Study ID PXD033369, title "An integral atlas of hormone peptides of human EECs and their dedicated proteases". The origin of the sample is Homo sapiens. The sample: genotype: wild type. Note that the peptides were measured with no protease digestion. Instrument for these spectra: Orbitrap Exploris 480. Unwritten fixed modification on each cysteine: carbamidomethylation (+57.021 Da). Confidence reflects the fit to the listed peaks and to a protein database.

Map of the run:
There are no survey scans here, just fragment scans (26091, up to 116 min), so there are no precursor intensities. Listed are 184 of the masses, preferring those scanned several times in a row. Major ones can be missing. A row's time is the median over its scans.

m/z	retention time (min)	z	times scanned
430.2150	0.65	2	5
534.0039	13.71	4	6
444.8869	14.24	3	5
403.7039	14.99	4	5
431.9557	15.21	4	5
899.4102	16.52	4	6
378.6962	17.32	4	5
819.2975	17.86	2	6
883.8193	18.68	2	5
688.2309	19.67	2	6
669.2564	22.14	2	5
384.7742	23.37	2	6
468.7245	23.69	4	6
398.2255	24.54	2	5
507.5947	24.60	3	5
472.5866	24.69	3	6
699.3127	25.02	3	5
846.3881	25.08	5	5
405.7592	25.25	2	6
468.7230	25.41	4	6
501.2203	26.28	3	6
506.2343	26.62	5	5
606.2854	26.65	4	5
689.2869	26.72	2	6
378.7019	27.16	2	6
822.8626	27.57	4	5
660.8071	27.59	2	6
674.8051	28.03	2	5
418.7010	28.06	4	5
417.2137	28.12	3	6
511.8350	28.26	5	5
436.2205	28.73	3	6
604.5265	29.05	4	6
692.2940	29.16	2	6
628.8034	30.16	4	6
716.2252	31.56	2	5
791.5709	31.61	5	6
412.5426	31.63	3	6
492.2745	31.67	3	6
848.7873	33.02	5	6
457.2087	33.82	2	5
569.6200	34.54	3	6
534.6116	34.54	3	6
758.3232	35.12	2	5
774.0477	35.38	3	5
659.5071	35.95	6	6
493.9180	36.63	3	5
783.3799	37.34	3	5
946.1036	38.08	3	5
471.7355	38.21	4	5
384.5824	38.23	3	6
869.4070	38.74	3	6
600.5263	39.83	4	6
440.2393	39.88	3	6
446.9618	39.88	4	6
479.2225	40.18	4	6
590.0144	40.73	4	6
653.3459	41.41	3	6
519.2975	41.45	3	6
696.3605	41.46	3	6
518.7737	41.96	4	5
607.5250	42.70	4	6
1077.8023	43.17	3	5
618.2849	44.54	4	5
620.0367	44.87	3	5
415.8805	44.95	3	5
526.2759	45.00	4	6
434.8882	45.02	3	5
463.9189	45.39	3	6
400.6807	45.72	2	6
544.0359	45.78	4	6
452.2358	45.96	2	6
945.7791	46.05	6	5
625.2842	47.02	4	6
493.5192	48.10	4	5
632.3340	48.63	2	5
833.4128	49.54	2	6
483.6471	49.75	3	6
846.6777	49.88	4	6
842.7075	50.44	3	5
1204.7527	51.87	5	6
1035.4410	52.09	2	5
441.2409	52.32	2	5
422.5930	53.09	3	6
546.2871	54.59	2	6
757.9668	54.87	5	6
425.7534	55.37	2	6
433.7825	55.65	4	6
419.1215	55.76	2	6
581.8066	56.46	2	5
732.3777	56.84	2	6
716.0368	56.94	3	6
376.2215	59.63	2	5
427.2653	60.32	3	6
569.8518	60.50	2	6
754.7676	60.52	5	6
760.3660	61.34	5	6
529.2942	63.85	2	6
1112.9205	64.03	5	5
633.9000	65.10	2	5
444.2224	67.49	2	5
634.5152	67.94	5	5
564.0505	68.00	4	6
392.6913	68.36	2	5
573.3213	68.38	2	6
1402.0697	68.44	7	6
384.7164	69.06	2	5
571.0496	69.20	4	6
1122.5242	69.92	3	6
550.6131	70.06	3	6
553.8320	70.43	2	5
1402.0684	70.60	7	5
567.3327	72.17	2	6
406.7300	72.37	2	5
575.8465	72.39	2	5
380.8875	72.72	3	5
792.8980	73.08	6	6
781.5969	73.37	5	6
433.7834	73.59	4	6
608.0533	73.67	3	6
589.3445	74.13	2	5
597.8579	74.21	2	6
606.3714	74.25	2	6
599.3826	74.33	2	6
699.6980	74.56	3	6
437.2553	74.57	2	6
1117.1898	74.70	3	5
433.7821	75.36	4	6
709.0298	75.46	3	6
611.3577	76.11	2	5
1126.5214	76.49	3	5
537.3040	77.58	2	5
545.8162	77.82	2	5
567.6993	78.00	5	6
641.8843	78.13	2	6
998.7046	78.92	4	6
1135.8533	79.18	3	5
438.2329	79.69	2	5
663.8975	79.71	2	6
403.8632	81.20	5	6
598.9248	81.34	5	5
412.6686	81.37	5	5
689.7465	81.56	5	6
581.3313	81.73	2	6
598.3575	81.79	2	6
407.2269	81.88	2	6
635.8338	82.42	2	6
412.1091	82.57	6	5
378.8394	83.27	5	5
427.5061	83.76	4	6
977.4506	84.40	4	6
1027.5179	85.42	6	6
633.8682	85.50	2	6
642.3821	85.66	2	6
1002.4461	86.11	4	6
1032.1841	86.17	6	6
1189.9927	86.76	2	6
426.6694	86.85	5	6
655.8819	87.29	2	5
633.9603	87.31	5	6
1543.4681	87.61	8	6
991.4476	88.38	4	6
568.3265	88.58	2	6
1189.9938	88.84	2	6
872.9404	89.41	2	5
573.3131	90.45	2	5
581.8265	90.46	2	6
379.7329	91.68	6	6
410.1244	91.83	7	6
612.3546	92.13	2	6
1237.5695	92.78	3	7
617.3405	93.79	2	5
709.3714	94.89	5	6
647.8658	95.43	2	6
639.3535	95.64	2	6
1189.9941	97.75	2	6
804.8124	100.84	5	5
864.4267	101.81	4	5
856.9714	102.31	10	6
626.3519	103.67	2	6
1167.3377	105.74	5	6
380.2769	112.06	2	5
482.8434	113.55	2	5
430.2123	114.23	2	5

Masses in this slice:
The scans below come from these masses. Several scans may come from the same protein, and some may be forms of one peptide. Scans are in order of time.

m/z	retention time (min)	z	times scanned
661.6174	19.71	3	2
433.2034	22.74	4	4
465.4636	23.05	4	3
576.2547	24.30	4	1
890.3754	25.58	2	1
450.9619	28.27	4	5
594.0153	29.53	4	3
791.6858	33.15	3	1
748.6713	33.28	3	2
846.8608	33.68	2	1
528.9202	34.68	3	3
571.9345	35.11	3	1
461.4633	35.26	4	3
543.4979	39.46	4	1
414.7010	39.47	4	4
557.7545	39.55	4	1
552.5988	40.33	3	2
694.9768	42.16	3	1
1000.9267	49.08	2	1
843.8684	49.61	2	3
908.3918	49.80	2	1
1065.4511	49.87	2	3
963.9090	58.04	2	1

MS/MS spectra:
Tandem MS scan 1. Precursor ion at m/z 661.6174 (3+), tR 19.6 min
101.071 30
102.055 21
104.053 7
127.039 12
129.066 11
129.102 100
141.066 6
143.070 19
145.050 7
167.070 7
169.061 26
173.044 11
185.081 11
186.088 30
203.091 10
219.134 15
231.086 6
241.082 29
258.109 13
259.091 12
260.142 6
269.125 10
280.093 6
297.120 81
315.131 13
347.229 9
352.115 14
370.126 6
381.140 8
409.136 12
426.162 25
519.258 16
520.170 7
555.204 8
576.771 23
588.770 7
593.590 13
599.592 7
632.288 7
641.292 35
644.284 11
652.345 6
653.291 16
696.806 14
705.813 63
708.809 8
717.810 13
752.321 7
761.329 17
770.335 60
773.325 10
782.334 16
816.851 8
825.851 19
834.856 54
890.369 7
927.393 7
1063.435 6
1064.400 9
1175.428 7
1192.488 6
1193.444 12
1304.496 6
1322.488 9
Fragment annotation: {"Q immonium": 101.071, "a_1": 102.055, "M immonium": 104.053, "b_2-H2O": 169.061, "internal-GQ": 186.088, "y_2": 219.134, "internal-EE-H2O": 241.082, "internal-QE": 258.109, "internal-EE": 259.091, "internal-MK": 260.142, "b_3-H2O": 297.120, "b_3": 315.131, "y_3": 347.229, "b_4-H2O": 426.162, "y_9^2": 519.258, "b_5-H2O": 555.204, "y_10^2": 576.771, "y_15^3": 599.592, "y_11-H2O^2": 632.288, "y_11^2": 641.292, "y_12-H2O^2": 696.806, "y_12^2": 705.813, "y_13-H2O^2": 761.329, "y_13^2": 770.335, "y_14-H2O^2": 825.851, "y_14^2": 834.856, "y_15-NH3^2": 890.369, "y_16^2": 927.393}
Potential peptides:
1) EGQEEEEDNRDSSMKLS (prob. 0.99)
Protein: Chromogranin-A (CHGA, P10645)

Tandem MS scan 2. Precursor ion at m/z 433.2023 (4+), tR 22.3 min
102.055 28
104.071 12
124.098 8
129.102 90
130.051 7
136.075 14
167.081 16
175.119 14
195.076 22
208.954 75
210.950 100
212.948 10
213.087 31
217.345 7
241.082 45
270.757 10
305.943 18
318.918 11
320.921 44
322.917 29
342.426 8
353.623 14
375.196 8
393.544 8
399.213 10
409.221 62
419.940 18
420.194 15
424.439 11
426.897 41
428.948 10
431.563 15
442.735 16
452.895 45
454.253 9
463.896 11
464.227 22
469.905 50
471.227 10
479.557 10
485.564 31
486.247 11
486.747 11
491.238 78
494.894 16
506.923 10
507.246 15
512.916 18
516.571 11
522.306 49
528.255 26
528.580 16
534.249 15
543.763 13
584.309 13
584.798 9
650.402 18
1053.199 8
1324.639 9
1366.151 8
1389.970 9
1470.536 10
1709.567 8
Fragment annotation: {"a_1": 102.055, "y_1": 175.119, "b_2-H2O": 241.082, "y_6^2": 399.213, "y_3": 409.221, "precursor-NH3^4": 428.948, "y_7^2": 442.735, "y_11^3": 452.895, "y_8-CH4SO^2": 454.253, "y_8^2": 486.247, "y_8^2 13C": 486.747, "y_12^3": 491.238, "y_4": 522.306, "y_13^3": 534.249, "y_9^2": 543.763, "y_5": 650.402}
Potential peptides:
1) EEDNRDSSM[Oxidation]KLSFR (prob. 0.99)
Protein: Chromogranin-A (CHGA, P10645)

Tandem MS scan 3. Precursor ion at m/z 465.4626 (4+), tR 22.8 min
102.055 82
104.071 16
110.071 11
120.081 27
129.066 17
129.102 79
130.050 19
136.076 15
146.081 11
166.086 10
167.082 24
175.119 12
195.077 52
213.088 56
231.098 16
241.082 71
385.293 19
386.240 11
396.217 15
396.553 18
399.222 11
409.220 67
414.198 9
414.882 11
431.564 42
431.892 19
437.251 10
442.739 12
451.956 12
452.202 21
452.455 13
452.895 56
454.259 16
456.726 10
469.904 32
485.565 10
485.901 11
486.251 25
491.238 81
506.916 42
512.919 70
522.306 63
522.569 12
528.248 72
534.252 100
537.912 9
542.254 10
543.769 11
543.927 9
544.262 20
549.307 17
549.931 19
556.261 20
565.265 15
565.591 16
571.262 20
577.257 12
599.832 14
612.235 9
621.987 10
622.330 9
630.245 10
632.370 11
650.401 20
Against scan 2, the neutral mass is about 129.04 Da heavier. Shared peaks include that scan's y_5, y_6^2, y_7^2, y_8^2, y_9^2, y_11^3, y_12^3 and y_13^3.
Fragment annotation: {"a_1": 102.055, "F immonium": 120.081, "y_1": 175.119, "a_2": 231.098, "b_2-H2O": 241.082, "y_6^2": 399.222, "y_3": 409.220, "y_10^3": 414.882, "y_7^2": 442.739, "y_11^3": 452.895, "y_8^2": 486.251, "y_12^3": 491.238, "y_4": 522.306, "y_13^3": 534.252, "y_9^2": 543.769, "y_14^3": 577.257, "y_5": 650.401}
Potential peptides:
1) EEEDNRDSSM[Oxidation]KLSFR (prob. 0.99)
Protein: Chromogranin-A (CHGA, P10645)

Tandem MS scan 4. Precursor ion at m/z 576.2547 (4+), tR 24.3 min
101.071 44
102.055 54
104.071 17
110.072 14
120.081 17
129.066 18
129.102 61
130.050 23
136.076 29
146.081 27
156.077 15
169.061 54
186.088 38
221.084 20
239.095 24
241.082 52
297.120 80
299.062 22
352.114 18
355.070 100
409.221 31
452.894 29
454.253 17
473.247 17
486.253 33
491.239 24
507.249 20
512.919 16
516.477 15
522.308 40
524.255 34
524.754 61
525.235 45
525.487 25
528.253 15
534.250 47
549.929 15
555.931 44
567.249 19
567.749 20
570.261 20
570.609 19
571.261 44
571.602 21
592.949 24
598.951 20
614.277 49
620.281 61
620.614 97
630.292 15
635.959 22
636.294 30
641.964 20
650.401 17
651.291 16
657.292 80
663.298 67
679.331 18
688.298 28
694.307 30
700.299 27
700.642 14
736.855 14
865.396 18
Against scan 3, this peptide measures about 443.17 Da heavier. The peaks in common include scan 3's y_3, y_4, y_5, y_8^2, y_11^3, y_12^3 and y_13^3.
Fragment annotation: {"Q immonium": 101.071, "a_1": 102.055, "F immonium": 120.081, "b_2-H2O": 169.061, "b_3-H2O": 297.120, "y_3": 409.221, "y_11^3": 452.894, "y_8-CH4SO^2": 454.253, "y_8^2": 486.253, "y_12^3": 491.239, "y_4": 522.308, "y_13^3": 534.250, "y_15^3": 620.281, "y_15^3 13C": 620.614, "y_5": 650.401, "y_16^3": 663.298, "y_14^2": 865.396}
Potential peptides:
1) EGQEEEEDNRDSSM[Oxidation]KLSFR (prob. 0.99)
Protein: Chromogranin-A (CHGA, P10645)

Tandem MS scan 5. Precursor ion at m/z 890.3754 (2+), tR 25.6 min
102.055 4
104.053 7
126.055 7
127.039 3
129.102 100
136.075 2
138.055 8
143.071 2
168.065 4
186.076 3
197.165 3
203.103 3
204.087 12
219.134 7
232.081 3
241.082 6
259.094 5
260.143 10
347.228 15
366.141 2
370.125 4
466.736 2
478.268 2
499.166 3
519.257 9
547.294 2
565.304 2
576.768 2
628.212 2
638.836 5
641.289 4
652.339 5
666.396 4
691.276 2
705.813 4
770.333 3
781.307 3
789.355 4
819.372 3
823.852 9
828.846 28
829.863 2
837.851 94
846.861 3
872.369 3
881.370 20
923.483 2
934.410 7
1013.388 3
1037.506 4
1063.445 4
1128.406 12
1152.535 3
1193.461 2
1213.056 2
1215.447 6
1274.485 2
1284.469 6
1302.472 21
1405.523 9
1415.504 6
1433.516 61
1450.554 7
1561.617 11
Against scan 1, this peptide measures about 203.09 Da lighter. Recurring here: that scan's y_2, y_3, y_9^2, y_10^2, y_11^2, y_12^2 and y_13^2.
Fragment annotation: {"E immonium": 102.055, "M immonium": 104.053, "y_2": 219.134, "b_2": 241.082, "internal-EE": 259.094, "internal-MK": 260.143, "y_3": 347.228, "b_3": 370.125, "y_4": 478.268, "b_4": 499.166, "y_9^2": 519.257, "y_5-H2O": 547.294, "y_5": 565.304, "y_10^2": 576.768, "b_5": 628.212, "y_11^2": 641.289, "y_6": 652.339, "y_12^2": 705.813, "y_13^2": 770.333, "b_13^2": 781.307, "b_14-H2O^2": 828.846, "b_14^2": 837.851, "precursor-H2O^2": 881.370, "b_8": 1013.388, "y_9": 1037.506, "b_9": 1128.406, "y_10": 1152.535, "b_10": 1215.447, "a_11": 1274.485, "b_11-H2O": 1284.469, "b_11": 1302.472, "a_12": 1405.523, "b_12-H2O": 1415.504, "b_12": 1433.516, "b_13": 1561.617}
Potential peptides:
1) [Gln->pyro-Glu]-QEEEEDNRDSSMKLS (prob. 0.99)
Protein: Chromogranin-A (CHGA, P10645)

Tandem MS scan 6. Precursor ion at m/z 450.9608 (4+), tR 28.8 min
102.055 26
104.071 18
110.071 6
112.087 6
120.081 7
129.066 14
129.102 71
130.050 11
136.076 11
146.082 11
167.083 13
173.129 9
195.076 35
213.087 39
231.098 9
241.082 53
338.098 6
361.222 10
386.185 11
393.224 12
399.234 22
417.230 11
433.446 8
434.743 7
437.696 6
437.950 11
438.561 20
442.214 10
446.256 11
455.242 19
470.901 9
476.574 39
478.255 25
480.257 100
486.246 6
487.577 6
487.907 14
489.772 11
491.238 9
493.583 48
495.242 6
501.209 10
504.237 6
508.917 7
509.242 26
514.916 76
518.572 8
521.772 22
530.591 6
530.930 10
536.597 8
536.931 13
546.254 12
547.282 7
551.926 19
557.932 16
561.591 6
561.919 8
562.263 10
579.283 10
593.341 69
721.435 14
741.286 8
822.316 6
Compared with scan 2, the neutral mass is about 71.03 Da heavier. Moved by the same mass, divided by the ion's charge: that scan's y_3 to 480.257 (y_4 here), y_4 to 593.341 (y_5 here), y_5 to 721.435 (y_6 here), y_7^2 to 478.255 (y_8^2 here), y_8^2 to 521.772 (y_9^2 here).
Fragment annotation: {"a_1": 102.055, "R-NH3 immonium": 112.087, "F immonium": 120.081, "a_2": 231.098, "b_2-H2O": 241.082, "y_6^2": 361.222, "y_3": 393.224, "y_7^2": 434.743, "y_11^3": 438.561, "y_8-CH4SO^2": 446.256, "y_12^3": 476.574, "y_8^2": 478.255, "y_4": 480.257, "y_9-CH4SO^2": 489.772, "internal-DNRD": 501.209, "y_13^3": 514.916, "y_9^2": 521.772, "y_10-CH4SO^2": 547.282, "y_14^3": 557.932, "y_10^2": 579.283, "y_5": 593.341, "y_6": 721.435, "b_6-H2O": 741.286}
Potential peptides:
1) EEDNRDSSM[Oxidation]KLSFRA (prob. 0.99)
Protein: Chromogranin-A (CHGA, P10645)

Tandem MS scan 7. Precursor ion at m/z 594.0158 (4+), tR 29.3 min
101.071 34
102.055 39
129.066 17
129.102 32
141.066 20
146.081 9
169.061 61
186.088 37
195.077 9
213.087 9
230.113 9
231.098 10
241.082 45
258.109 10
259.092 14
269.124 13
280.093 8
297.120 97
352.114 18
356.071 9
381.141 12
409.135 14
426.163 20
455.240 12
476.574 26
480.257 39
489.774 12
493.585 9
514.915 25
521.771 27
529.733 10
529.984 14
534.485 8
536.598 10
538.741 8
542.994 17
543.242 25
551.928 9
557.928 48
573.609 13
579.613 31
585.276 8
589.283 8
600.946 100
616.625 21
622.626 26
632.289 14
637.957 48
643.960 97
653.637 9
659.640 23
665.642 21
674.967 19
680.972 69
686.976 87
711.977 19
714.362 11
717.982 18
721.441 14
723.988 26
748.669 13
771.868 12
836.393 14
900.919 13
Against scan 4, the neutral mass is about 71.04 Da heavier. Moved by the same mass, divided by the ion's charge: that scan's y_3 to 480.257 (y_4 here), y_5 to 721.441 (y_6 here), y_8^2 to 521.771 (y_9^2 here), y_11^3 to 476.574 (y_12^3 here), y_12^3 to 514.915 (y_13^3 here).
Fragment annotation: {"Q immonium": 101.071, "a_1": 102.055, "b_2-H2O": 169.061, "internal-GQ": 186.088, "internal-QE-CO": 230.113, "internal-EE-CO": 231.098, "internal-EE-H2O": 241.082, "internal-QE": 258.109, "internal-EE": 259.092, "b_3-H2O": 297.120, "b_4-H2O": 426.163, "y_12^3": 476.574, "y_4": 480.257, "y_9-CH4SO^2": 489.774, "y_13^3": 514.915, "y_9^2": 521.771, "y_14^3": 557.928, "y_15^3": 600.946, "y_16^3": 643.960, "y_17^3": 686.976, "y_12^2": 714.362, "y_6": 721.441, "y_19^3": 748.669, "y_13^2": 771.868, "y_14^2": 836.393, "y_15^2": 900.919}
Potential peptides:
1) EGQEEEEDNRDSSM[Oxidation]KLSFRA (prob. 0.99)
Protein: Chromogranin-A (CHGA, P10645)

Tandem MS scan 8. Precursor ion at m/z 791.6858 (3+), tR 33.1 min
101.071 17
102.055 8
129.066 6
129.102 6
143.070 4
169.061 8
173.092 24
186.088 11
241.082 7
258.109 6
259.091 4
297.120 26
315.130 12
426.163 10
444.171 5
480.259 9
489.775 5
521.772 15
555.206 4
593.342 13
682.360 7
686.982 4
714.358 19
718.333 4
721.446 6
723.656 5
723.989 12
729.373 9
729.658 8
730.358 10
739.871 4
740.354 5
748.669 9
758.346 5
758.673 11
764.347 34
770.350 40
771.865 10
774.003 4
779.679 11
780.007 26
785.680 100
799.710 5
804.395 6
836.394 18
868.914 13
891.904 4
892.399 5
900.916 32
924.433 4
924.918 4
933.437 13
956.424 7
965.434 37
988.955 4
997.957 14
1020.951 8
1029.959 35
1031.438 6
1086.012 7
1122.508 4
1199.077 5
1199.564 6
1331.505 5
Same neutral mass as scan 7, in a different charge state, but 4 min later. Recurring here: scan 7's y_4, y_9^2, y_12^2, y_13^2, y_14^2, y_15^2 and y_19^3.
Fragment annotation: {"Q immonium": 101.071, "a_1": 102.055, "b_2-H2O": 169.061, "internal-GQ": 186.088, "internal-EE-H2O": 241.082, "internal-QE": 258.109, "internal-EE": 259.091, "b_3-H2O": 297.120, "b_3": 315.130, "b_4-H2O": 426.163, "b_4": 444.171, "y_4": 480.259, "y_9-CH4SO^2": 489.775, "y_9^2": 521.772, "b_5-H2O": 555.206, "y_5": 593.342, "y_12-CH4SO^2": 682.360, "y_12^2": 714.358, "y_18^3": 729.658, "y_13-CH4SO^2": 739.871, "y_19^3": 748.669, "precursor-CH4SO^3": 770.350, "y_13^2": 771.865, "precursor-H2O^3": 785.680, "y_14-CH4SO^2": 804.395, "y_14^2": 836.394, "y_15-CH4SO^2": 868.914, "y_15-H2O^2": 891.904, "y_15-NH3^2": 892.399, "y_15^2": 900.916, "y_16-CH4SO^2": 933.437, "y_16-H2O^2": 956.424, "y_16^2": 965.434, "y_17-CH4SO^2": 997.957, "y_17-H2O^2": 1020.951, "y_17^2": 1029.959, "y_19^2": 1122.508, "b_11": 1331.505}
Potential peptides:
1) EGQEEEEDNRDSSM[Oxidation]KLSFRA (prob. 0.99)
Protein: Chromogranin-A (CHGA, P10645)

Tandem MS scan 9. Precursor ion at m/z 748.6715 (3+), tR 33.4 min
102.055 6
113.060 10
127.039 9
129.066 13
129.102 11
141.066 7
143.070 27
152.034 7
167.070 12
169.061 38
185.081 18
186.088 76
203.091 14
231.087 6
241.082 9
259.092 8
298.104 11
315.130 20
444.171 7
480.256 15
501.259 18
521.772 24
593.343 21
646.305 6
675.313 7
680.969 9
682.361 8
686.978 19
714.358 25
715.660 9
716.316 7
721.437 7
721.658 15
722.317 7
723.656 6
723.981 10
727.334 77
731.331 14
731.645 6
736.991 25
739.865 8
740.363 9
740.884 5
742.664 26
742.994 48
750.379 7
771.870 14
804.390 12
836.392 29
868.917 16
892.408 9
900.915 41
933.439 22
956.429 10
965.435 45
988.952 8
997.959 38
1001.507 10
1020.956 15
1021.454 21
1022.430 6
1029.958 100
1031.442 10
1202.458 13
Compared with scan 7, the neutral mass is about 129.04 Da lighter. Recurring here: that scan's y_4, y_6, y_9^2, y_12^2, y_13^2, y_14^2, y_15^2 and y_17^3.
Fragment annotation: {"E immonium": 102.055, "b_2-NH3": 169.061, "b_2": 186.088, "internal-EE-H2O": 241.082, "internal-EE": 259.092, "b_3-NH3": 298.104, "b_3": 315.130, "b_4": 444.171, "y_4": 480.256, "y_9^2": 521.772, "y_5": 593.343, "y_12-CH4SO^2": 682.361, "y_17^3": 686.978, "y_12^2": 714.358, "y_6": 721.437, "precursor-CH4SO^3": 727.334, "precursor-H2O^3": 742.664, "precursor-NH3^3": 742.994, "y_13^2": 771.870, "y_14-CH4SO^2": 804.390, "y_14^2": 836.392, "y_15-CH4SO^2": 868.917, "y_15-NH3^2": 892.408, "y_15^2": 900.915, "y_16-CH4SO^2": 933.439, "y_16-H2O^2": 956.429, "y_16^2": 965.435, "y_17-CH4SO^2": 997.959, "y_17-H2O^2": 1020.956, "y_17-H2O^2 13C": 1021.454, "y_17^2": 1029.958, "b_10": 1202.458}
Potential peptides:
1) GQEEEEDNRDSSM[Oxidation]KLSFRA (prob. 0.99)
Protein: Chromogranin-A (CHGA, P10645)

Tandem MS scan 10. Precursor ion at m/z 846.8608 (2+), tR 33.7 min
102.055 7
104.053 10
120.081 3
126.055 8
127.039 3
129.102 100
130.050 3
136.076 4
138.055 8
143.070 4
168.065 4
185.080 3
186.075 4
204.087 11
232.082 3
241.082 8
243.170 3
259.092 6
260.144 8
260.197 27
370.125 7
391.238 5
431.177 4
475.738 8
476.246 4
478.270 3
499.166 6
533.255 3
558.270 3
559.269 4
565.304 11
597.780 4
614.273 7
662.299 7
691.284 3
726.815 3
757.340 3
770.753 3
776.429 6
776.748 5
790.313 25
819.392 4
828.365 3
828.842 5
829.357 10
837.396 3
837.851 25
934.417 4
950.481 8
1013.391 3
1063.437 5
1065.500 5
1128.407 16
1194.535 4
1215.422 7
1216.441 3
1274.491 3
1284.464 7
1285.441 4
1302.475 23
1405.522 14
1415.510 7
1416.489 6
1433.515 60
Against scan 5, the neutral mass is about 87.03 Da lighter. Recurring here: scan 5's b_2, b_3, b_4, b_8, b_9, b_11 and b_12. Shifted by that mass: that scan's y_3 to 260.197 (y_2 here), y_4 to 391.238 (y_3 here), y_5 to 478.270 (y_4 here), y_6 to 565.304 (y_5 here), y_9 to 950.481 (y_8 here).
Fragment annotation: {"E immonium": 102.055, "M immonium": 104.053, "b_2": 241.082, "y_2-NH3": 243.170, "internal-EE": 259.092, "internal-MK": 260.144, "y_2": 260.197, "b_3": 370.125, "y_3": 391.238, "y_8^2": 475.738, "y_4": 478.270, "b_4": 499.166, "y_9^2": 533.255, "y_5": 565.304, "y_10^2": 597.780, "y_11^2": 662.299, "y_12^2": 726.815, "precursor-H2O^2": 837.851, "y_8": 950.481, "b_8": 1013.391, "y_9": 1065.500, "b_9": 1128.407, "y_10": 1194.535, "b_11-H2O": 1284.464, "b_11-NH3": 1285.441, "b_11": 1302.475, "a_12": 1405.522, "b_12-H2O": 1415.510, "b_12-NH3": 1416.489, "b_12": 1433.515}
Potential peptides:
1) [Gln->pyro-Glu]-QEEEEDNRDSSMKL (prob. 0.99)
Protein: Chromogranin-A (CHGA, P10645)

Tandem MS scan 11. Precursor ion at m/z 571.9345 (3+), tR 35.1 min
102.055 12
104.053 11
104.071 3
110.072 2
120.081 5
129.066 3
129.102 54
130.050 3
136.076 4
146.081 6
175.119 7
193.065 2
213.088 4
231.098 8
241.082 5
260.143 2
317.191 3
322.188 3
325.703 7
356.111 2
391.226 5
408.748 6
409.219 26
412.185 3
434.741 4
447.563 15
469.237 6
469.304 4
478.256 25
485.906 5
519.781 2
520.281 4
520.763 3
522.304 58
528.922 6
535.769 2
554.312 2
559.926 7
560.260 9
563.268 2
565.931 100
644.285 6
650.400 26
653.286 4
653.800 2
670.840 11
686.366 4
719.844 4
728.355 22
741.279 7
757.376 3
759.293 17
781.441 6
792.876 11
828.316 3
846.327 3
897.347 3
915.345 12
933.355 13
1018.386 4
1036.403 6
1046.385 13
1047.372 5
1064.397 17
Against scan 2, this peptide measures about 16.00 Da lighter. The peaks in common include that scan's y_1, y_3, y_4 and y_5. Shifted by that mass, divided by the ion's charge: that scan's y_7^2 to 434.741, y_8^2 to 478.256, y_9^2 to 535.769, y_11^3 to 447.563, y_12^3 to 485.906.
Fragment annotation: {"a_1": 102.055, "M immonium": 104.053, "F immonium": 120.081, "y_1": 175.119, "a_2": 231.098, "b_2-H2O": 241.082, "internal-MK": 260.143, "y_5-NH3^2": 317.191, "y_2": 322.188, "y_5^2": 325.703, "b_3-H2O": 356.111, "y_6^2": 391.226, "y_3": 409.219, "y_7^2": 434.741, "y_11^3": 447.563, "y_8^2": 478.256, "y_12^3": 485.906, "y_4": 522.304, "y_13^3": 528.922, "y_9^2": 535.769, "precursor-H2O^3": 565.931, "b_11-H2O^2": 644.285, "y_5": 650.400, "b_11^2": 653.286, "y_11^2": 670.840, "y_12-NH3^2": 719.844, "y_12^2": 728.355, "b_6-H2O": 741.279, "b_6": 759.293, "y_6": 781.441, "y_13^2": 792.876, "b_7-H2O": 828.316, "b_7": 846.327, "b_8-H2O": 915.345, "b_8": 933.355, "a_9": 1036.403, "b_9-H2O": 1046.385, "b_9-NH3": 1047.372, "b_9": 1064.397}
Potential peptides:
1) EEDNRDSSMKLSFR (prob. 0.99)
Protein: Chromogranin-A (CHGA, P10645)

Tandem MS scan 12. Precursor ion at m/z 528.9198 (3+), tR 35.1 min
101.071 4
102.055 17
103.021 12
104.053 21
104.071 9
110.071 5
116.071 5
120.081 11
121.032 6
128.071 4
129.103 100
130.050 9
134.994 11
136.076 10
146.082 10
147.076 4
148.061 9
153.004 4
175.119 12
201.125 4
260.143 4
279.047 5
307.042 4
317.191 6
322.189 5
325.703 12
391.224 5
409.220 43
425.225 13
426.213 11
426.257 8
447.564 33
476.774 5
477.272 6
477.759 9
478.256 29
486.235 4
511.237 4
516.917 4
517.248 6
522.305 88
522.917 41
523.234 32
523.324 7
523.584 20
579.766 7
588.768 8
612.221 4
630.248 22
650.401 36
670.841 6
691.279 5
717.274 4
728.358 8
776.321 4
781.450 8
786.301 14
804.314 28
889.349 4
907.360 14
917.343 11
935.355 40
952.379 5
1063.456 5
Against scan 11, the neutral mass is about 129.04 Da lighter. The peaks in common include scan 11's y_4, y_5, y_5^2, y_6^2, y_8^2, y_11^2, y_11^3 and y_12^2. Shifted by that mass, divided by the ion's charge: that scan's b_6 to 630.248 (b_5 here), b_8 to 804.314 (b_7 here), b_9 to 935.355 (b_8 here), b_11^2 to 588.768 (b_10^2 here).
Fragment annotation: {"a_1": 102.055, "M immonium": 104.053, "F immonium": 120.081, "y_1": 175.119, "internal-LS": 201.125, "internal-MK": 260.143, "y_5-NH3^2": 317.191, "y_2": 322.189, "y_5^2": 325.703, "y_6^2": 391.224, "y_3": 409.220, "y_11^3": 447.564, "y_8^2": 478.256, "y_4": 522.305, "precursor-H2O^3": 522.917, "b_10-H2O^2": 579.766, "b_10^2": 588.768, "b_5": 630.248, "y_5": 650.401, "y_11^2": 670.841, "y_12^2": 728.358, "a_7": 776.321, "b_7-H2O": 786.301, "b_7": 804.314, "a_8": 907.360, "b_8-H2O": 917.343, "b_8": 935.355, "b_9": 1063.456}
Potential peptides:
1) EDNRDSSMKLSFR (prob. 0.99)
Protein: Chromogranin-A (CHGA, P10645)

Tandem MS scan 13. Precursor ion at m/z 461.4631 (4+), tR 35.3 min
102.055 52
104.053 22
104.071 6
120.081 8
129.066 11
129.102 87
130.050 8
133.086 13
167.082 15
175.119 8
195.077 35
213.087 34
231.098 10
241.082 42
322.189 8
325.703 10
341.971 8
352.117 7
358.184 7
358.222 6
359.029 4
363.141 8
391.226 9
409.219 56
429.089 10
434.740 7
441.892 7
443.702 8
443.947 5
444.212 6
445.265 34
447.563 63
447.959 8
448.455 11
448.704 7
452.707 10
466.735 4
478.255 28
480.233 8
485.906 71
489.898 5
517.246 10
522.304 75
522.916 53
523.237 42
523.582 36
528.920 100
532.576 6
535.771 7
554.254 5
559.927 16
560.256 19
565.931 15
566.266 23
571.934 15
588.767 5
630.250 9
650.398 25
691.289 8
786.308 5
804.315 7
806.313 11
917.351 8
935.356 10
Relative to scan 3, the neutral mass is about 16.00 Da lighter. Recurring here: scan 3's y_1, y_3, y_4 and y_5. Shifted by that mass, divided by the ion's charge: scan 3's y_6^2 to 391.226, y_7^2 to 434.740, y_8^2 to 478.255, y_9^2 to 535.771, y_11^3 to 447.563.
Fragment annotation: {"a_1": 102.055, "M immonium": 104.053, "F immonium": 120.081, "y_1": 175.119, "a_2": 231.098, "b_2-H2O": 241.082, "y_2": 322.189, "y_5^2": 325.703, "y_6^2": 391.226, "y_3": 409.219, "y_7^2": 434.740, "y_11^3": 447.563, "y_8^2": 478.255, "y_12^3": 485.906, "y_4": 522.304, "y_13^3": 528.920, "y_9^2": 535.771, "y_14^3": 571.934, "y_5": 650.398}
Potential peptides:
1) EEEDNRDSSMKLSFR (prob. 0.99)
Protein: Chromogranin-A (CHGA, P10645)

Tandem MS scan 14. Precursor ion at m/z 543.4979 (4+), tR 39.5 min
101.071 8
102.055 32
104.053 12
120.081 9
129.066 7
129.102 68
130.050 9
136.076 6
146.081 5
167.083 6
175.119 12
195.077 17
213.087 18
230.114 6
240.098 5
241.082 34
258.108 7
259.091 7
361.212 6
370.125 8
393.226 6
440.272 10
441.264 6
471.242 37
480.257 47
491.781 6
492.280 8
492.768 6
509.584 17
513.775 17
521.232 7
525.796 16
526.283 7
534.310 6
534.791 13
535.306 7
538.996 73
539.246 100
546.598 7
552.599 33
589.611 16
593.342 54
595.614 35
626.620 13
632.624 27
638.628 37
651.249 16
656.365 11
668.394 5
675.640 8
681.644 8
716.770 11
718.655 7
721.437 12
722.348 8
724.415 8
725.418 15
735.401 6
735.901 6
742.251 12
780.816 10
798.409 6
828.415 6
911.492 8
Compared with scan 9, the neutral mass is about 73.03 Da lighter. Recurring here: that scan's y_4, y_5 and y_6.
Fragment annotation: {"a_1": 101.071, "E immonium": 102.055, "M immonium": 104.053, "F immonium": 120.081, "a_2": 230.114, "b_2-H2O": 240.098, "b_2-NH3": 241.082, "b_2": 258.108, "internal-EE": 259.091, "b_3-NH3": 370.125, "y_3": 393.226, "y_12^3": 471.242, "y_4": 480.257, "y_13^3": 509.584, "y_9^2": 513.775, "precursor-H2O^4": 538.996, "precursor-NH3^4": 539.246, "y_14^3": 552.599, "y_5": 593.342, "y_15^3": 595.614, "y_16^3": 638.628, "b_11-H2O^2": 651.249, "y_17^3": 681.644, "b_12-H2O^2": 716.770, "y_6": 721.437, "b_6-H2O": 742.251, "b_13-H2O^2": 780.816}
Potential peptides:
1) QEEEEDNRDSSMKLSFRA (prob. 0.99)
Protein: Chromogranin-A (CHGA, P10645)

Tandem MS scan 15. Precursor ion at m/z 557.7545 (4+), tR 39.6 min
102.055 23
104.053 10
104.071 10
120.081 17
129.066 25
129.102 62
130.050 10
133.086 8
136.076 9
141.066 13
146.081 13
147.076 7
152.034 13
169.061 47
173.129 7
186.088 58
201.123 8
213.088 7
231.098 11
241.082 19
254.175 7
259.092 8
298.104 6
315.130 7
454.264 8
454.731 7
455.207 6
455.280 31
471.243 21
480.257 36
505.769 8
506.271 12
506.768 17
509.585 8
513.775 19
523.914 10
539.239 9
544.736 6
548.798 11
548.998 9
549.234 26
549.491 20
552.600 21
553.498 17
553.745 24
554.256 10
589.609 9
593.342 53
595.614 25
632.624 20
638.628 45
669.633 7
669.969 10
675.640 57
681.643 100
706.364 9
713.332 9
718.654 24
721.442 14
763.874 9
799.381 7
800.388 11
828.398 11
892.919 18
Compared with scan 9, this peptide measures about 16.00 Da lighter. Shared peaks include scan 9's b_2, b_3, y_4, y_5 and y_6. Shifted by that mass, divided by the ion's charge: scan 9's y_9^2 to 513.775, y_12^2 to 706.364, y_13^2 to 763.874, y_14^2 to 828.398, y_15^2 to 892.919.
Fragment annotation: {"E immonium": 102.055, "M immonium": 104.053, "F immonium": 120.081, "b_2-NH3": 169.061, "internal-LS-CO": 173.129, "b_2": 186.088, "internal-LS": 201.123, "internal-EE-CO": 231.098, "internal-EE-H2O": 241.082, "internal-EE": 259.092, "b_3-NH3": 298.104, "b_3": 315.130, "y_12^3": 471.243, "y_4": 480.257, "y_13^3": 509.585, "y_9^2": 513.775, "y_14^3": 552.600, "precursor-NH3^4": 553.498, "precursor-NH3^4 13C": 553.745, "y_5": 593.342, "y_15^3": 595.614, "y_16^3": 638.628, "y_17^3": 681.643, "y_12^2": 706.364, "y_6": 721.442, "y_13^2": 763.874, "y_14^2": 828.398, "y_15^2": 892.919}
Potential peptides:
1) GQEEEEDNRDSSMKLSFRA (prob. 0.99)
Protein: Chromogranin-A (CHGA, P10645)

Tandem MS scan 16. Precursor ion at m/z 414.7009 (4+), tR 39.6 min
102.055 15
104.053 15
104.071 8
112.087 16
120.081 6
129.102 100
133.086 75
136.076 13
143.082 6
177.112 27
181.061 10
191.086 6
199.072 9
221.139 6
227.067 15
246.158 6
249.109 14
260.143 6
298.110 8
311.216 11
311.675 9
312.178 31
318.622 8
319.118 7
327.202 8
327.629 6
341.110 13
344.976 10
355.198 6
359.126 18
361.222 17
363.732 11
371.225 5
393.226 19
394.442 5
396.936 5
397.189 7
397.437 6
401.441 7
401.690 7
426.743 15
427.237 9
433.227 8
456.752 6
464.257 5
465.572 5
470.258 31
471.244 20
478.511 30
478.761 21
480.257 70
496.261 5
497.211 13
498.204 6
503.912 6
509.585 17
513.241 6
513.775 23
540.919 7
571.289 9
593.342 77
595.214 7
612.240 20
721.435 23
Compared with scan 12, the neutral mass is about 71.04 Da heavier. Shifted by that mass: scan 12's y_1 to 246.158 (y_2 here), y_2 to 393.226 (y_3 here), y_3 to 480.257 (y_4 here), y_4 to 593.342 (y_5 here), y_5 to 721.435 (y_6 here).
Fragment annotation: {"a_1": 102.055, "M immonium": 104.053, "R-NH3 immonium": 112.087, "F immonium": 120.081, "b_2-H2O": 227.067, "y_2": 246.158, "b_4-H2O^2": 249.109, "internal-MK": 260.143, "b_3-H2O": 341.110, "y_6^2": 361.222, "y_3": 393.226, "y_7^2": 426.743, "y_11^3": 433.227, "y_8^2": 470.258, "y_12^3": 471.244, "y_4": 480.257, "b_4-H2O": 497.211, "y_13^3": 509.585, "y_9^2": 513.775, "y_10^2": 571.289, "y_5": 593.342, "b_5-H2O": 612.240, "y_6": 721.435}
Potential peptides:
1) EDNRDSSMKLSFRA (prob. 0.99)
Protein: Chromogranin-A (CHGA, P10645)

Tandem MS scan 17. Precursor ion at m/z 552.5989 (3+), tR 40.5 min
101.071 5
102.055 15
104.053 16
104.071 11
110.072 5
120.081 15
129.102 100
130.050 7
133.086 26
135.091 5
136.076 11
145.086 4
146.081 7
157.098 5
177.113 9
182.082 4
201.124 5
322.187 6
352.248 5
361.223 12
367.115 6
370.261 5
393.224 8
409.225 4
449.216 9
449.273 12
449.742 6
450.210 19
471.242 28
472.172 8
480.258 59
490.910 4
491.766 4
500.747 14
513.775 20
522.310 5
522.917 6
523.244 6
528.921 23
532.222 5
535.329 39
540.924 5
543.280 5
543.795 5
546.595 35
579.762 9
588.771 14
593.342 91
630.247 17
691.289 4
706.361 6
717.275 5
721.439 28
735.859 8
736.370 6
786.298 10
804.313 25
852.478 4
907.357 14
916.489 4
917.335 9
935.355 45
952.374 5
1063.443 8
The same neutral mass as scan 16, at another charge. Shared peaks include scan 16's y_3, y_4, y_5, y_6, y_6^2, y_9^2 and y_12^3.
Fragment annotation: {"a_1": 102.055, "M immonium": 104.053, "F immonium": 120.081, "internal-LS": 201.124, "y_6^2": 361.223, "y_3": 393.224, "y_12^3": 471.242, "y_4": 480.258, "y_9^2": 513.775, "b_9^2": 532.222, "precursor-H2O^3": 546.595, "b_10-H2O^2": 579.762, "b_10^2": 588.771, "y_5": 593.342, "b_5": 630.247, "y_12^2": 706.361, "b_6": 717.275, "y_6": 721.439, "b_7-H2O": 786.298, "b_7": 804.313, "y_7": 852.478, "a_8": 907.357, "b_8-H2O": 917.335, "b_8": 935.355, "b_9": 1063.443}
Potential peptides:
1) EDNRDSSMKLSFRA (prob. 0.99)
Protein: Chromogranin-A (CHGA, P10645)

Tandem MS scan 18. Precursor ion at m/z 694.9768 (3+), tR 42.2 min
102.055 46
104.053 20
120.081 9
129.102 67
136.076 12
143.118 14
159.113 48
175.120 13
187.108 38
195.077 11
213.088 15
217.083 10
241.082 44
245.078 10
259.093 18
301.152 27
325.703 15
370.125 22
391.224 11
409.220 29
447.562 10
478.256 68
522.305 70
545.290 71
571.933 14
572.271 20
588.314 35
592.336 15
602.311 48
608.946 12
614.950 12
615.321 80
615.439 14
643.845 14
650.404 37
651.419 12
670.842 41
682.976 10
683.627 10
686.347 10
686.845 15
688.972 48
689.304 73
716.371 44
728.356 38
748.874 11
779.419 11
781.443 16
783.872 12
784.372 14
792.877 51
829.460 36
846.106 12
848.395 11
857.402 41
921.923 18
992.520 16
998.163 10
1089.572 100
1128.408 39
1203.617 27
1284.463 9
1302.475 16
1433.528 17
Compared with scan 5, this peptide measures about 303.17 Da heavier. The peaks in common include scan 5's b_2, b_3, b_9, b_11 and b_12. Shifted by that mass, divided by the ion's charge: that scan's y_2 to 522.305 (y_4 here), y_3 to 650.404 (y_5 here), y_4 to 781.443 (y_6 here), y_9^2 to 670.842 (y_11^2 here), y_10^2 to 728.356 (y_12^2 here).
Fragment annotation: {"E immonium": 102.055, "M immonium": 104.053, "F immonium": 120.081, "y_1": 175.120, "a_2": 213.088, "internal-ED-CO": 217.083, "b_2": 241.082, "internal-ED": 245.078, "internal-EE": 259.093, "y_5^2": 325.703, "b_3": 370.125, "y_6^2": 391.224, "y_3": 409.220, "y_8^2": 478.256, "y_4": 522.305, "y_14^3": 571.933, "y_14^3 13C": 572.271, "y_15^3": 614.950, "y_5": 650.404, "y_11^2": 670.842, "precursor-H2O^3": 688.972, "precursor-NH3^3": 689.304, "y_12^2": 728.356, "y_6": 781.443, "y_13-H2O^2": 783.872, "y_13-H2O^2 13C": 784.372, "y_13^2": 792.877, "y_14-H2O^2": 848.395, "y_14^2": 857.402, "y_15^2": 921.923, "b_9": 1128.408, "b_11-H2O": 1284.463, "b_11": 1302.475, "b_12": 1433.528}
Potential peptides:
1) [Gln->pyro-Glu]-QEEEEDNRDSSMKLSFR (prob. 0.99)
Protein: Chromogranin-A (CHGA, P10645)
Probably co-isolated: SVNPYLQGQRLD, 2+, precursor 695.36. Ions: b_2 187.108, b_3 301.152, y_5 588.314, y_6 716.371, y_7 829.460, y_8 992.520, y_9 1089.572, y_10 1203.617

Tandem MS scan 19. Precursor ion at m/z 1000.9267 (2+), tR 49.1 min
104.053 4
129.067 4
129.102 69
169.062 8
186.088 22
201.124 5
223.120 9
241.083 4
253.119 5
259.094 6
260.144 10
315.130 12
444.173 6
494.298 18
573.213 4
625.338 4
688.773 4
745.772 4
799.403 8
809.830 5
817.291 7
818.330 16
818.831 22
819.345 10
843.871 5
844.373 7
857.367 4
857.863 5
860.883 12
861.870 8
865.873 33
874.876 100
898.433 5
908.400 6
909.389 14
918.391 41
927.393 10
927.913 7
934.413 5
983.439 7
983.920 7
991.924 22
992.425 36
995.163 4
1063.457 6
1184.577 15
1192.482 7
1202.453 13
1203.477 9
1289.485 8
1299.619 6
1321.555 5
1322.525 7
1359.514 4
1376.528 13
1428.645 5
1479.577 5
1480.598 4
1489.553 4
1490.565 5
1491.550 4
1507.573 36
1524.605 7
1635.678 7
Against scan 15, this peptide measures about 227.15 Da lighter. Shared peaks include that scan's b_2 and b_3. Moved by the same mass: scan 15's y_6 to 494.298 (y_4 here).
Fragment annotation: {"M immonium": 104.053, "b_2-NH3": 169.062, "b_2": 186.088, "internal-LS": 201.124, "internal-EE-H2O": 241.083, "y_2": 253.119, "internal-EE": 259.094, "internal-MK": 260.144, "b_3": 315.130, "b_4": 444.173, "y_4": 494.298, "b_5": 573.213, "y_5": 625.338, "b_12^2": 688.773, "b_13-NH3^2": 745.772, "y_7": 799.403, "b_14-NH3^2": 809.830, "b_7": 817.291, "b_14^2": 818.330, "b_14^2 13C": 818.831, "y_14^2": 843.871, "y_14^2 13C": 844.373, "b_15-H2O^2": 865.873, "b_15^2": 874.876, "y_15^2": 908.400, "b_16-H2O^2": 909.389, "b_16^2": 918.391, "precursor-H2O^2": 991.924, "precursor-NH3^2": 992.425, "y_10": 1184.577, "b_10": 1202.453, "b_11": 1289.485, "y_11": 1299.619, "b_12-NH3": 1359.514, "b_12": 1376.528, "y_12": 1428.645, "a_13": 1479.577, "b_13-H2O": 1489.553, "b_13-H2O 13C": 1490.565, "b_13": 1507.573, "b_14": 1635.678}
Potential peptides:
1) GQEEEEDNRDSSMKLSF (prob. 0.99)
Protein: Chromogranin-A (CHGA, P10645)

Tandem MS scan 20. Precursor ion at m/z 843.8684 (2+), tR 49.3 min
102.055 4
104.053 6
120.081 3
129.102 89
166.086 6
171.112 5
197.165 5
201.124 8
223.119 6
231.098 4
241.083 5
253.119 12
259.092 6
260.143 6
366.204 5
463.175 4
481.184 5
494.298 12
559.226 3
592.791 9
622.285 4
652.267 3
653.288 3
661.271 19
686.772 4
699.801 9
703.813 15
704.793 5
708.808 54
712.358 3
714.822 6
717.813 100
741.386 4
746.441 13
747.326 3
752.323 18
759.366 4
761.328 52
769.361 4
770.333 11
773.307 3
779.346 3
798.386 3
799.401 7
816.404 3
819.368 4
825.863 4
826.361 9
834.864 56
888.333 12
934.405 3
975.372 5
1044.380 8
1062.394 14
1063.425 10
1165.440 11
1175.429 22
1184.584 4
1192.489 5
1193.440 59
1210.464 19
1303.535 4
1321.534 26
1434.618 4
Against scan 13, the neutral mass is about 156.10 Da lighter. Moved by the same mass: that scan's y_2 to 166.086 (y_1 here), y_3 to 253.119 (y_2 here), y_4 to 366.204 (y_3 here), y_5 to 494.298 (y_4 here).
Fragment annotation: {"a_1": 102.055, "M immonium": 104.053, "F immonium": 120.081, "y_1": 166.086, "internal-LS": 201.124, "a_2": 231.098, "b_2-H2O": 241.083, "y_2": 253.119, "b_2": 259.092, "internal-MK": 260.143, "y_3": 366.204, "y_4": 494.298, "y_10^2": 592.791, "b_11-H2O^2": 652.267, "b_11^2": 661.271, "b_12-H2O^2": 708.808, "y_12^2": 714.822, "b_12^2": 717.813, "b_13-H2O^2": 752.323, "b_13^2": 761.328, "b_6": 773.307, "y_13^2": 779.346, "y_7": 799.401, "precursor-H2O^2": 834.864, "b_7": 888.333, "b_8": 975.372, "b_9-H2O": 1044.380, "b_9": 1062.394, "a_10": 1165.440, "b_10-H2O": 1175.429, "y_10": 1184.584, "b_10": 1193.440, "b_11-H2O": 1303.535, "b_11": 1321.534, "b_12": 1434.618}
Potential peptides:
1) EEEDNRDSSMKLSF (prob. 0.99)
Protein: Chromogranin-A (CHGA, P10645)

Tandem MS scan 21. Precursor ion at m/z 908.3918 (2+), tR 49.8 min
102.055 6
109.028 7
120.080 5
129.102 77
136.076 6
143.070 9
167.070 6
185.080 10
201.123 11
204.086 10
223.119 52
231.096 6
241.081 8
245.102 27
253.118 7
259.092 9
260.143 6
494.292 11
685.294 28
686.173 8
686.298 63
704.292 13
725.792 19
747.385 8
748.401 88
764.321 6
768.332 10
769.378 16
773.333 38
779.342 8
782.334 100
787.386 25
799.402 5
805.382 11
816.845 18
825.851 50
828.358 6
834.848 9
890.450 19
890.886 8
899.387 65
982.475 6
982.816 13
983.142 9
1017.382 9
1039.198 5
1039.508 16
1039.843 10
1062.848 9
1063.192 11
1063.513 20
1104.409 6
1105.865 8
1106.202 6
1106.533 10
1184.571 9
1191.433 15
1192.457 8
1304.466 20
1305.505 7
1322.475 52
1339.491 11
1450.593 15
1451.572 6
Compared with scan 20, this peptide measures about 129.05 Da heavier. Recurring here: that scan's b_2, y_2, y_4, y_7, y_10 and y_13^2. Shifted by that mass: scan 20's b_7 to 1017.382 (b_8 here), b_8 to 1104.409 (b_9 here), b_9 to 1191.433 (b_10 here), b_10 to 1322.475 (b_11 here), b_11 to 1450.593 (b_12 here).
Fragment annotation: {"a_1": 102.055, "F immonium": 120.080, "internal-LS": 201.123, "a_2": 231.096, "b_2-H2O": 241.081, "y_2": 253.118, "b_2": 259.092, "internal-MK": 260.143, "y_4": 494.292, "b_12^2": 725.792, "b_13-H2O^2": 773.333, "y_13^2": 779.342, "b_13^2": 782.334, "y_7": 799.402, "b_14-H2O^2": 816.845, "b_14^2": 825.851, "precursor-H2O^2": 899.387, "b_8": 1017.382, "b_9": 1104.409, "y_10": 1184.571, "b_10": 1191.433, "b_11-H2O": 1304.466, "b_11": 1322.475, "b_12": 1450.593}
Potential peptides:
1) EEEEDNRDSSMKLSF (prob. 0.99)
Protein: Chromogranin-A (CHGA, P10645)

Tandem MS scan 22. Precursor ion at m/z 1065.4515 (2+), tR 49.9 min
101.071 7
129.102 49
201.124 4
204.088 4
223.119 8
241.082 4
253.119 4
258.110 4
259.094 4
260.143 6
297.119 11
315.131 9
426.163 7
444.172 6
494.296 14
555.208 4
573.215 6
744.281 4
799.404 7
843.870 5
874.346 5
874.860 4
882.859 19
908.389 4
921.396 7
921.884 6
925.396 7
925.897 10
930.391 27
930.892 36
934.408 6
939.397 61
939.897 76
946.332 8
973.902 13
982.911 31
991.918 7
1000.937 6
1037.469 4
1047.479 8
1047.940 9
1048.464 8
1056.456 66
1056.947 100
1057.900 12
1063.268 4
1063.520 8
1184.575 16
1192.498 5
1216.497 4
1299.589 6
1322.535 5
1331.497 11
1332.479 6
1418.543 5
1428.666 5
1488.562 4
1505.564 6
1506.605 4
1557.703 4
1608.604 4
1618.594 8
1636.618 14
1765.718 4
Compared with scan 19, this peptide measures about 129.05 Da heavier. The peaks in common include that scan's y_2, y_4, y_7, y_10, y_12, y_14^2 and y_15^2. Moved by the same mass: scan 19's b_2 to 315.131 (b_3 here), b_3 to 444.172 (b_4 here), b_4 to 573.215 (b_5 here), b_7 to 946.332 (b_8 here), b_10 to 1331.497 (b_11 here).
Fragment annotation: {"Q immonium": 101.071, "internal-LS": 201.124, "internal-EE-H2O": 241.082, "y_2": 253.119, "internal-QE": 258.110, "internal-EE": 259.094, "internal-MK": 260.143, "b_3-H2O": 297.119, "b_3": 315.131, "b_4-H2O": 426.163, "b_4": 444.172, "y_4": 494.296, "b_5-H2O": 555.208, "b_5": 573.215, "b_13-H2O^2": 744.281, "y_7": 799.404, "y_14^2": 843.870, "b_15-NH3^2": 874.346, "b_15^2": 882.859, "y_15^2": 908.389, "b_16-H2O^2": 930.391, "b_16-NH3^2": 930.892, "b_16^2": 939.397, "b_16^2 13C": 939.897, "b_8": 946.332, "b_17-H2O^2": 973.902, "b_17^2": 982.911, "y_17-H2O^2": 991.918, "y_17^2": 1000.937, "precursor-H2O^2": 1056.456, "precursor-NH3^2": 1056.947, "y_10": 1184.575, "y_11": 1299.589, "b_11": 1331.497, "b_12": 1418.543, "y_12": 1428.666, "b_13-NH3": 1488.562, "b_13": 1505.564, "y_13": 1557.703, "a_14": 1608.604, "b_14-H2O": 1618.594, "b_14": 1636.618}
Potential peptides:
1) EGQEEEEDNRDSSMKLSF (prob. 0.99)
Protein: Chromogranin-A (CHGA, P10645)

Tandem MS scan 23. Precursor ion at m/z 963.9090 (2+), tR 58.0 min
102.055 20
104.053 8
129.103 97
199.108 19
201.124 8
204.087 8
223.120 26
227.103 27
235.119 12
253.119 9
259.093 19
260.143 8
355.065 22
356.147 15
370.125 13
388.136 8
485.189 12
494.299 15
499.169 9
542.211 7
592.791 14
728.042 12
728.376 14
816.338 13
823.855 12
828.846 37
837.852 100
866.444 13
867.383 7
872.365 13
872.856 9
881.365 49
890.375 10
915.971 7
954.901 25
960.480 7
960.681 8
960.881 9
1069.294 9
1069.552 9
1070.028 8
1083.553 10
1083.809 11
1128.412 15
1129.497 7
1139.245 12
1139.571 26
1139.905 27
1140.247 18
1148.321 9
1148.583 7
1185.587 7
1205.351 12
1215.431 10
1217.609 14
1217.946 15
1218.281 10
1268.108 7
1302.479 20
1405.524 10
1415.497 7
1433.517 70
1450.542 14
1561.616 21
Relative to scan 5, the neutral mass is about 147.07 Da heavier. The peaks in common include scan 5's b_3, b_4, b_9, b_11, b_12, b_13 and b_14^2. Moved by the same mass, divided by the ion's charge: scan 5's y_3 to 494.299 (y_4 here), y_9^2 to 592.791 (y_10^2 here).
Fragment annotation: {"E immonium": 102.055, "M immonium": 104.053, "internal-LS": 201.124, "y_2": 253.119, "internal-EE": 259.093, "internal-MK": 260.143, "b_3": 370.125, "internal-EEE": 388.136, "y_4": 494.299, "b_4": 499.169, "y_10^2": 592.791, "b_14-H2O^2": 828.846, "b_14^2": 837.852, "b_15-H2O^2": 872.365, "b_15-NH3^2": 872.856, "b_15^2": 881.365, "precursor-H2O^2": 954.901, "b_9": 1128.412, "b_11": 1302.479, "a_12": 1405.524, "b_12-H2O": 1415.497, "b_12": 1433.517, "b_13": 1561.616}
Potential peptides:
1) [Gln->pyro-Glu]-QEEEEDNRDSSMKLSF (prob. 0.99)
Protein: Chromogranin-A (CHGA, P10645)

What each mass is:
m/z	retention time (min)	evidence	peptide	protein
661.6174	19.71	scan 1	EGQEEEEDNRDSSMKLS	CHGA
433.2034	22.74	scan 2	EEDNRDSSM[Oxidation]KLSFR	CHGA
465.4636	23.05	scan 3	EEEDNRDSSM[Oxidation]KLSFR	CHGA
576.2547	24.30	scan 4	EGQEEEEDNRDSSM[Oxidation]KLSFR	CHGA
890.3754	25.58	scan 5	[Gln->pyro-Glu]-QEEEEDNRDSSMKLS	CHGA
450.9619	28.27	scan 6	EEDNRDSSM[Oxidation]KLSFRA	CHGA
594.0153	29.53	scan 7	EGQEEEEDNRDSSM[Oxidation]KLSFRA	CHGA
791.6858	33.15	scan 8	EGQEEEEDNRDSSM[Oxidation]KLSFRA	CHGA
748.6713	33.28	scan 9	GQEEEEDNRDSSM[Oxidation]KLSFRA	CHGA
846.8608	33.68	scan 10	[Gln->pyro-Glu]-QEEEEDNRDSSMKL	CHGA
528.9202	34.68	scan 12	EDNRDSSMKLSFR	CHGA
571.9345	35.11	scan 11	EEDNRDSSMKLSFR	CHGA
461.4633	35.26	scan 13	EEEDNRDSSMKLSFR	CHGA
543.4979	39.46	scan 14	QEEEEDNRDSSMKLSFRA	CHGA
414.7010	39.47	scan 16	EDNRDSSMKLSFRA	CHGA
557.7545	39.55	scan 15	GQEEEEDNRDSSMKLSFRA	CHGA
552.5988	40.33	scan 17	EDNRDSSMKLSFRA	CHGA
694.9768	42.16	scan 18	[Gln->pyro-Glu]-QEEEEDNRDSSMKLSFR	CHGA
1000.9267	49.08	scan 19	GQEEEEDNRDSSMKLSF	CHGA
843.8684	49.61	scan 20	EEEDNRDSSMKLSF	CHGA
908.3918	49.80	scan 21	EEEEDNRDSSMKLSF	CHGA
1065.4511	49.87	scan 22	EGQEEEEDNRDSSMKLSF	CHGA
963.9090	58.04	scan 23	[Gln->pyro-Glu]-QEEEEDNRDSSMKLSF	CHGA

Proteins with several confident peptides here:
- Scans 1, 2, 3, 4, 5, 6, 7, 8, 9, 10, 11, 12, 13, 14, 15, 16, 17, 18, 19, 20, 21, 22 and 23: 18 peptides of Chromogranin-A (CHGA, P10645). These scans cover residues 359-378 of its 457 residues.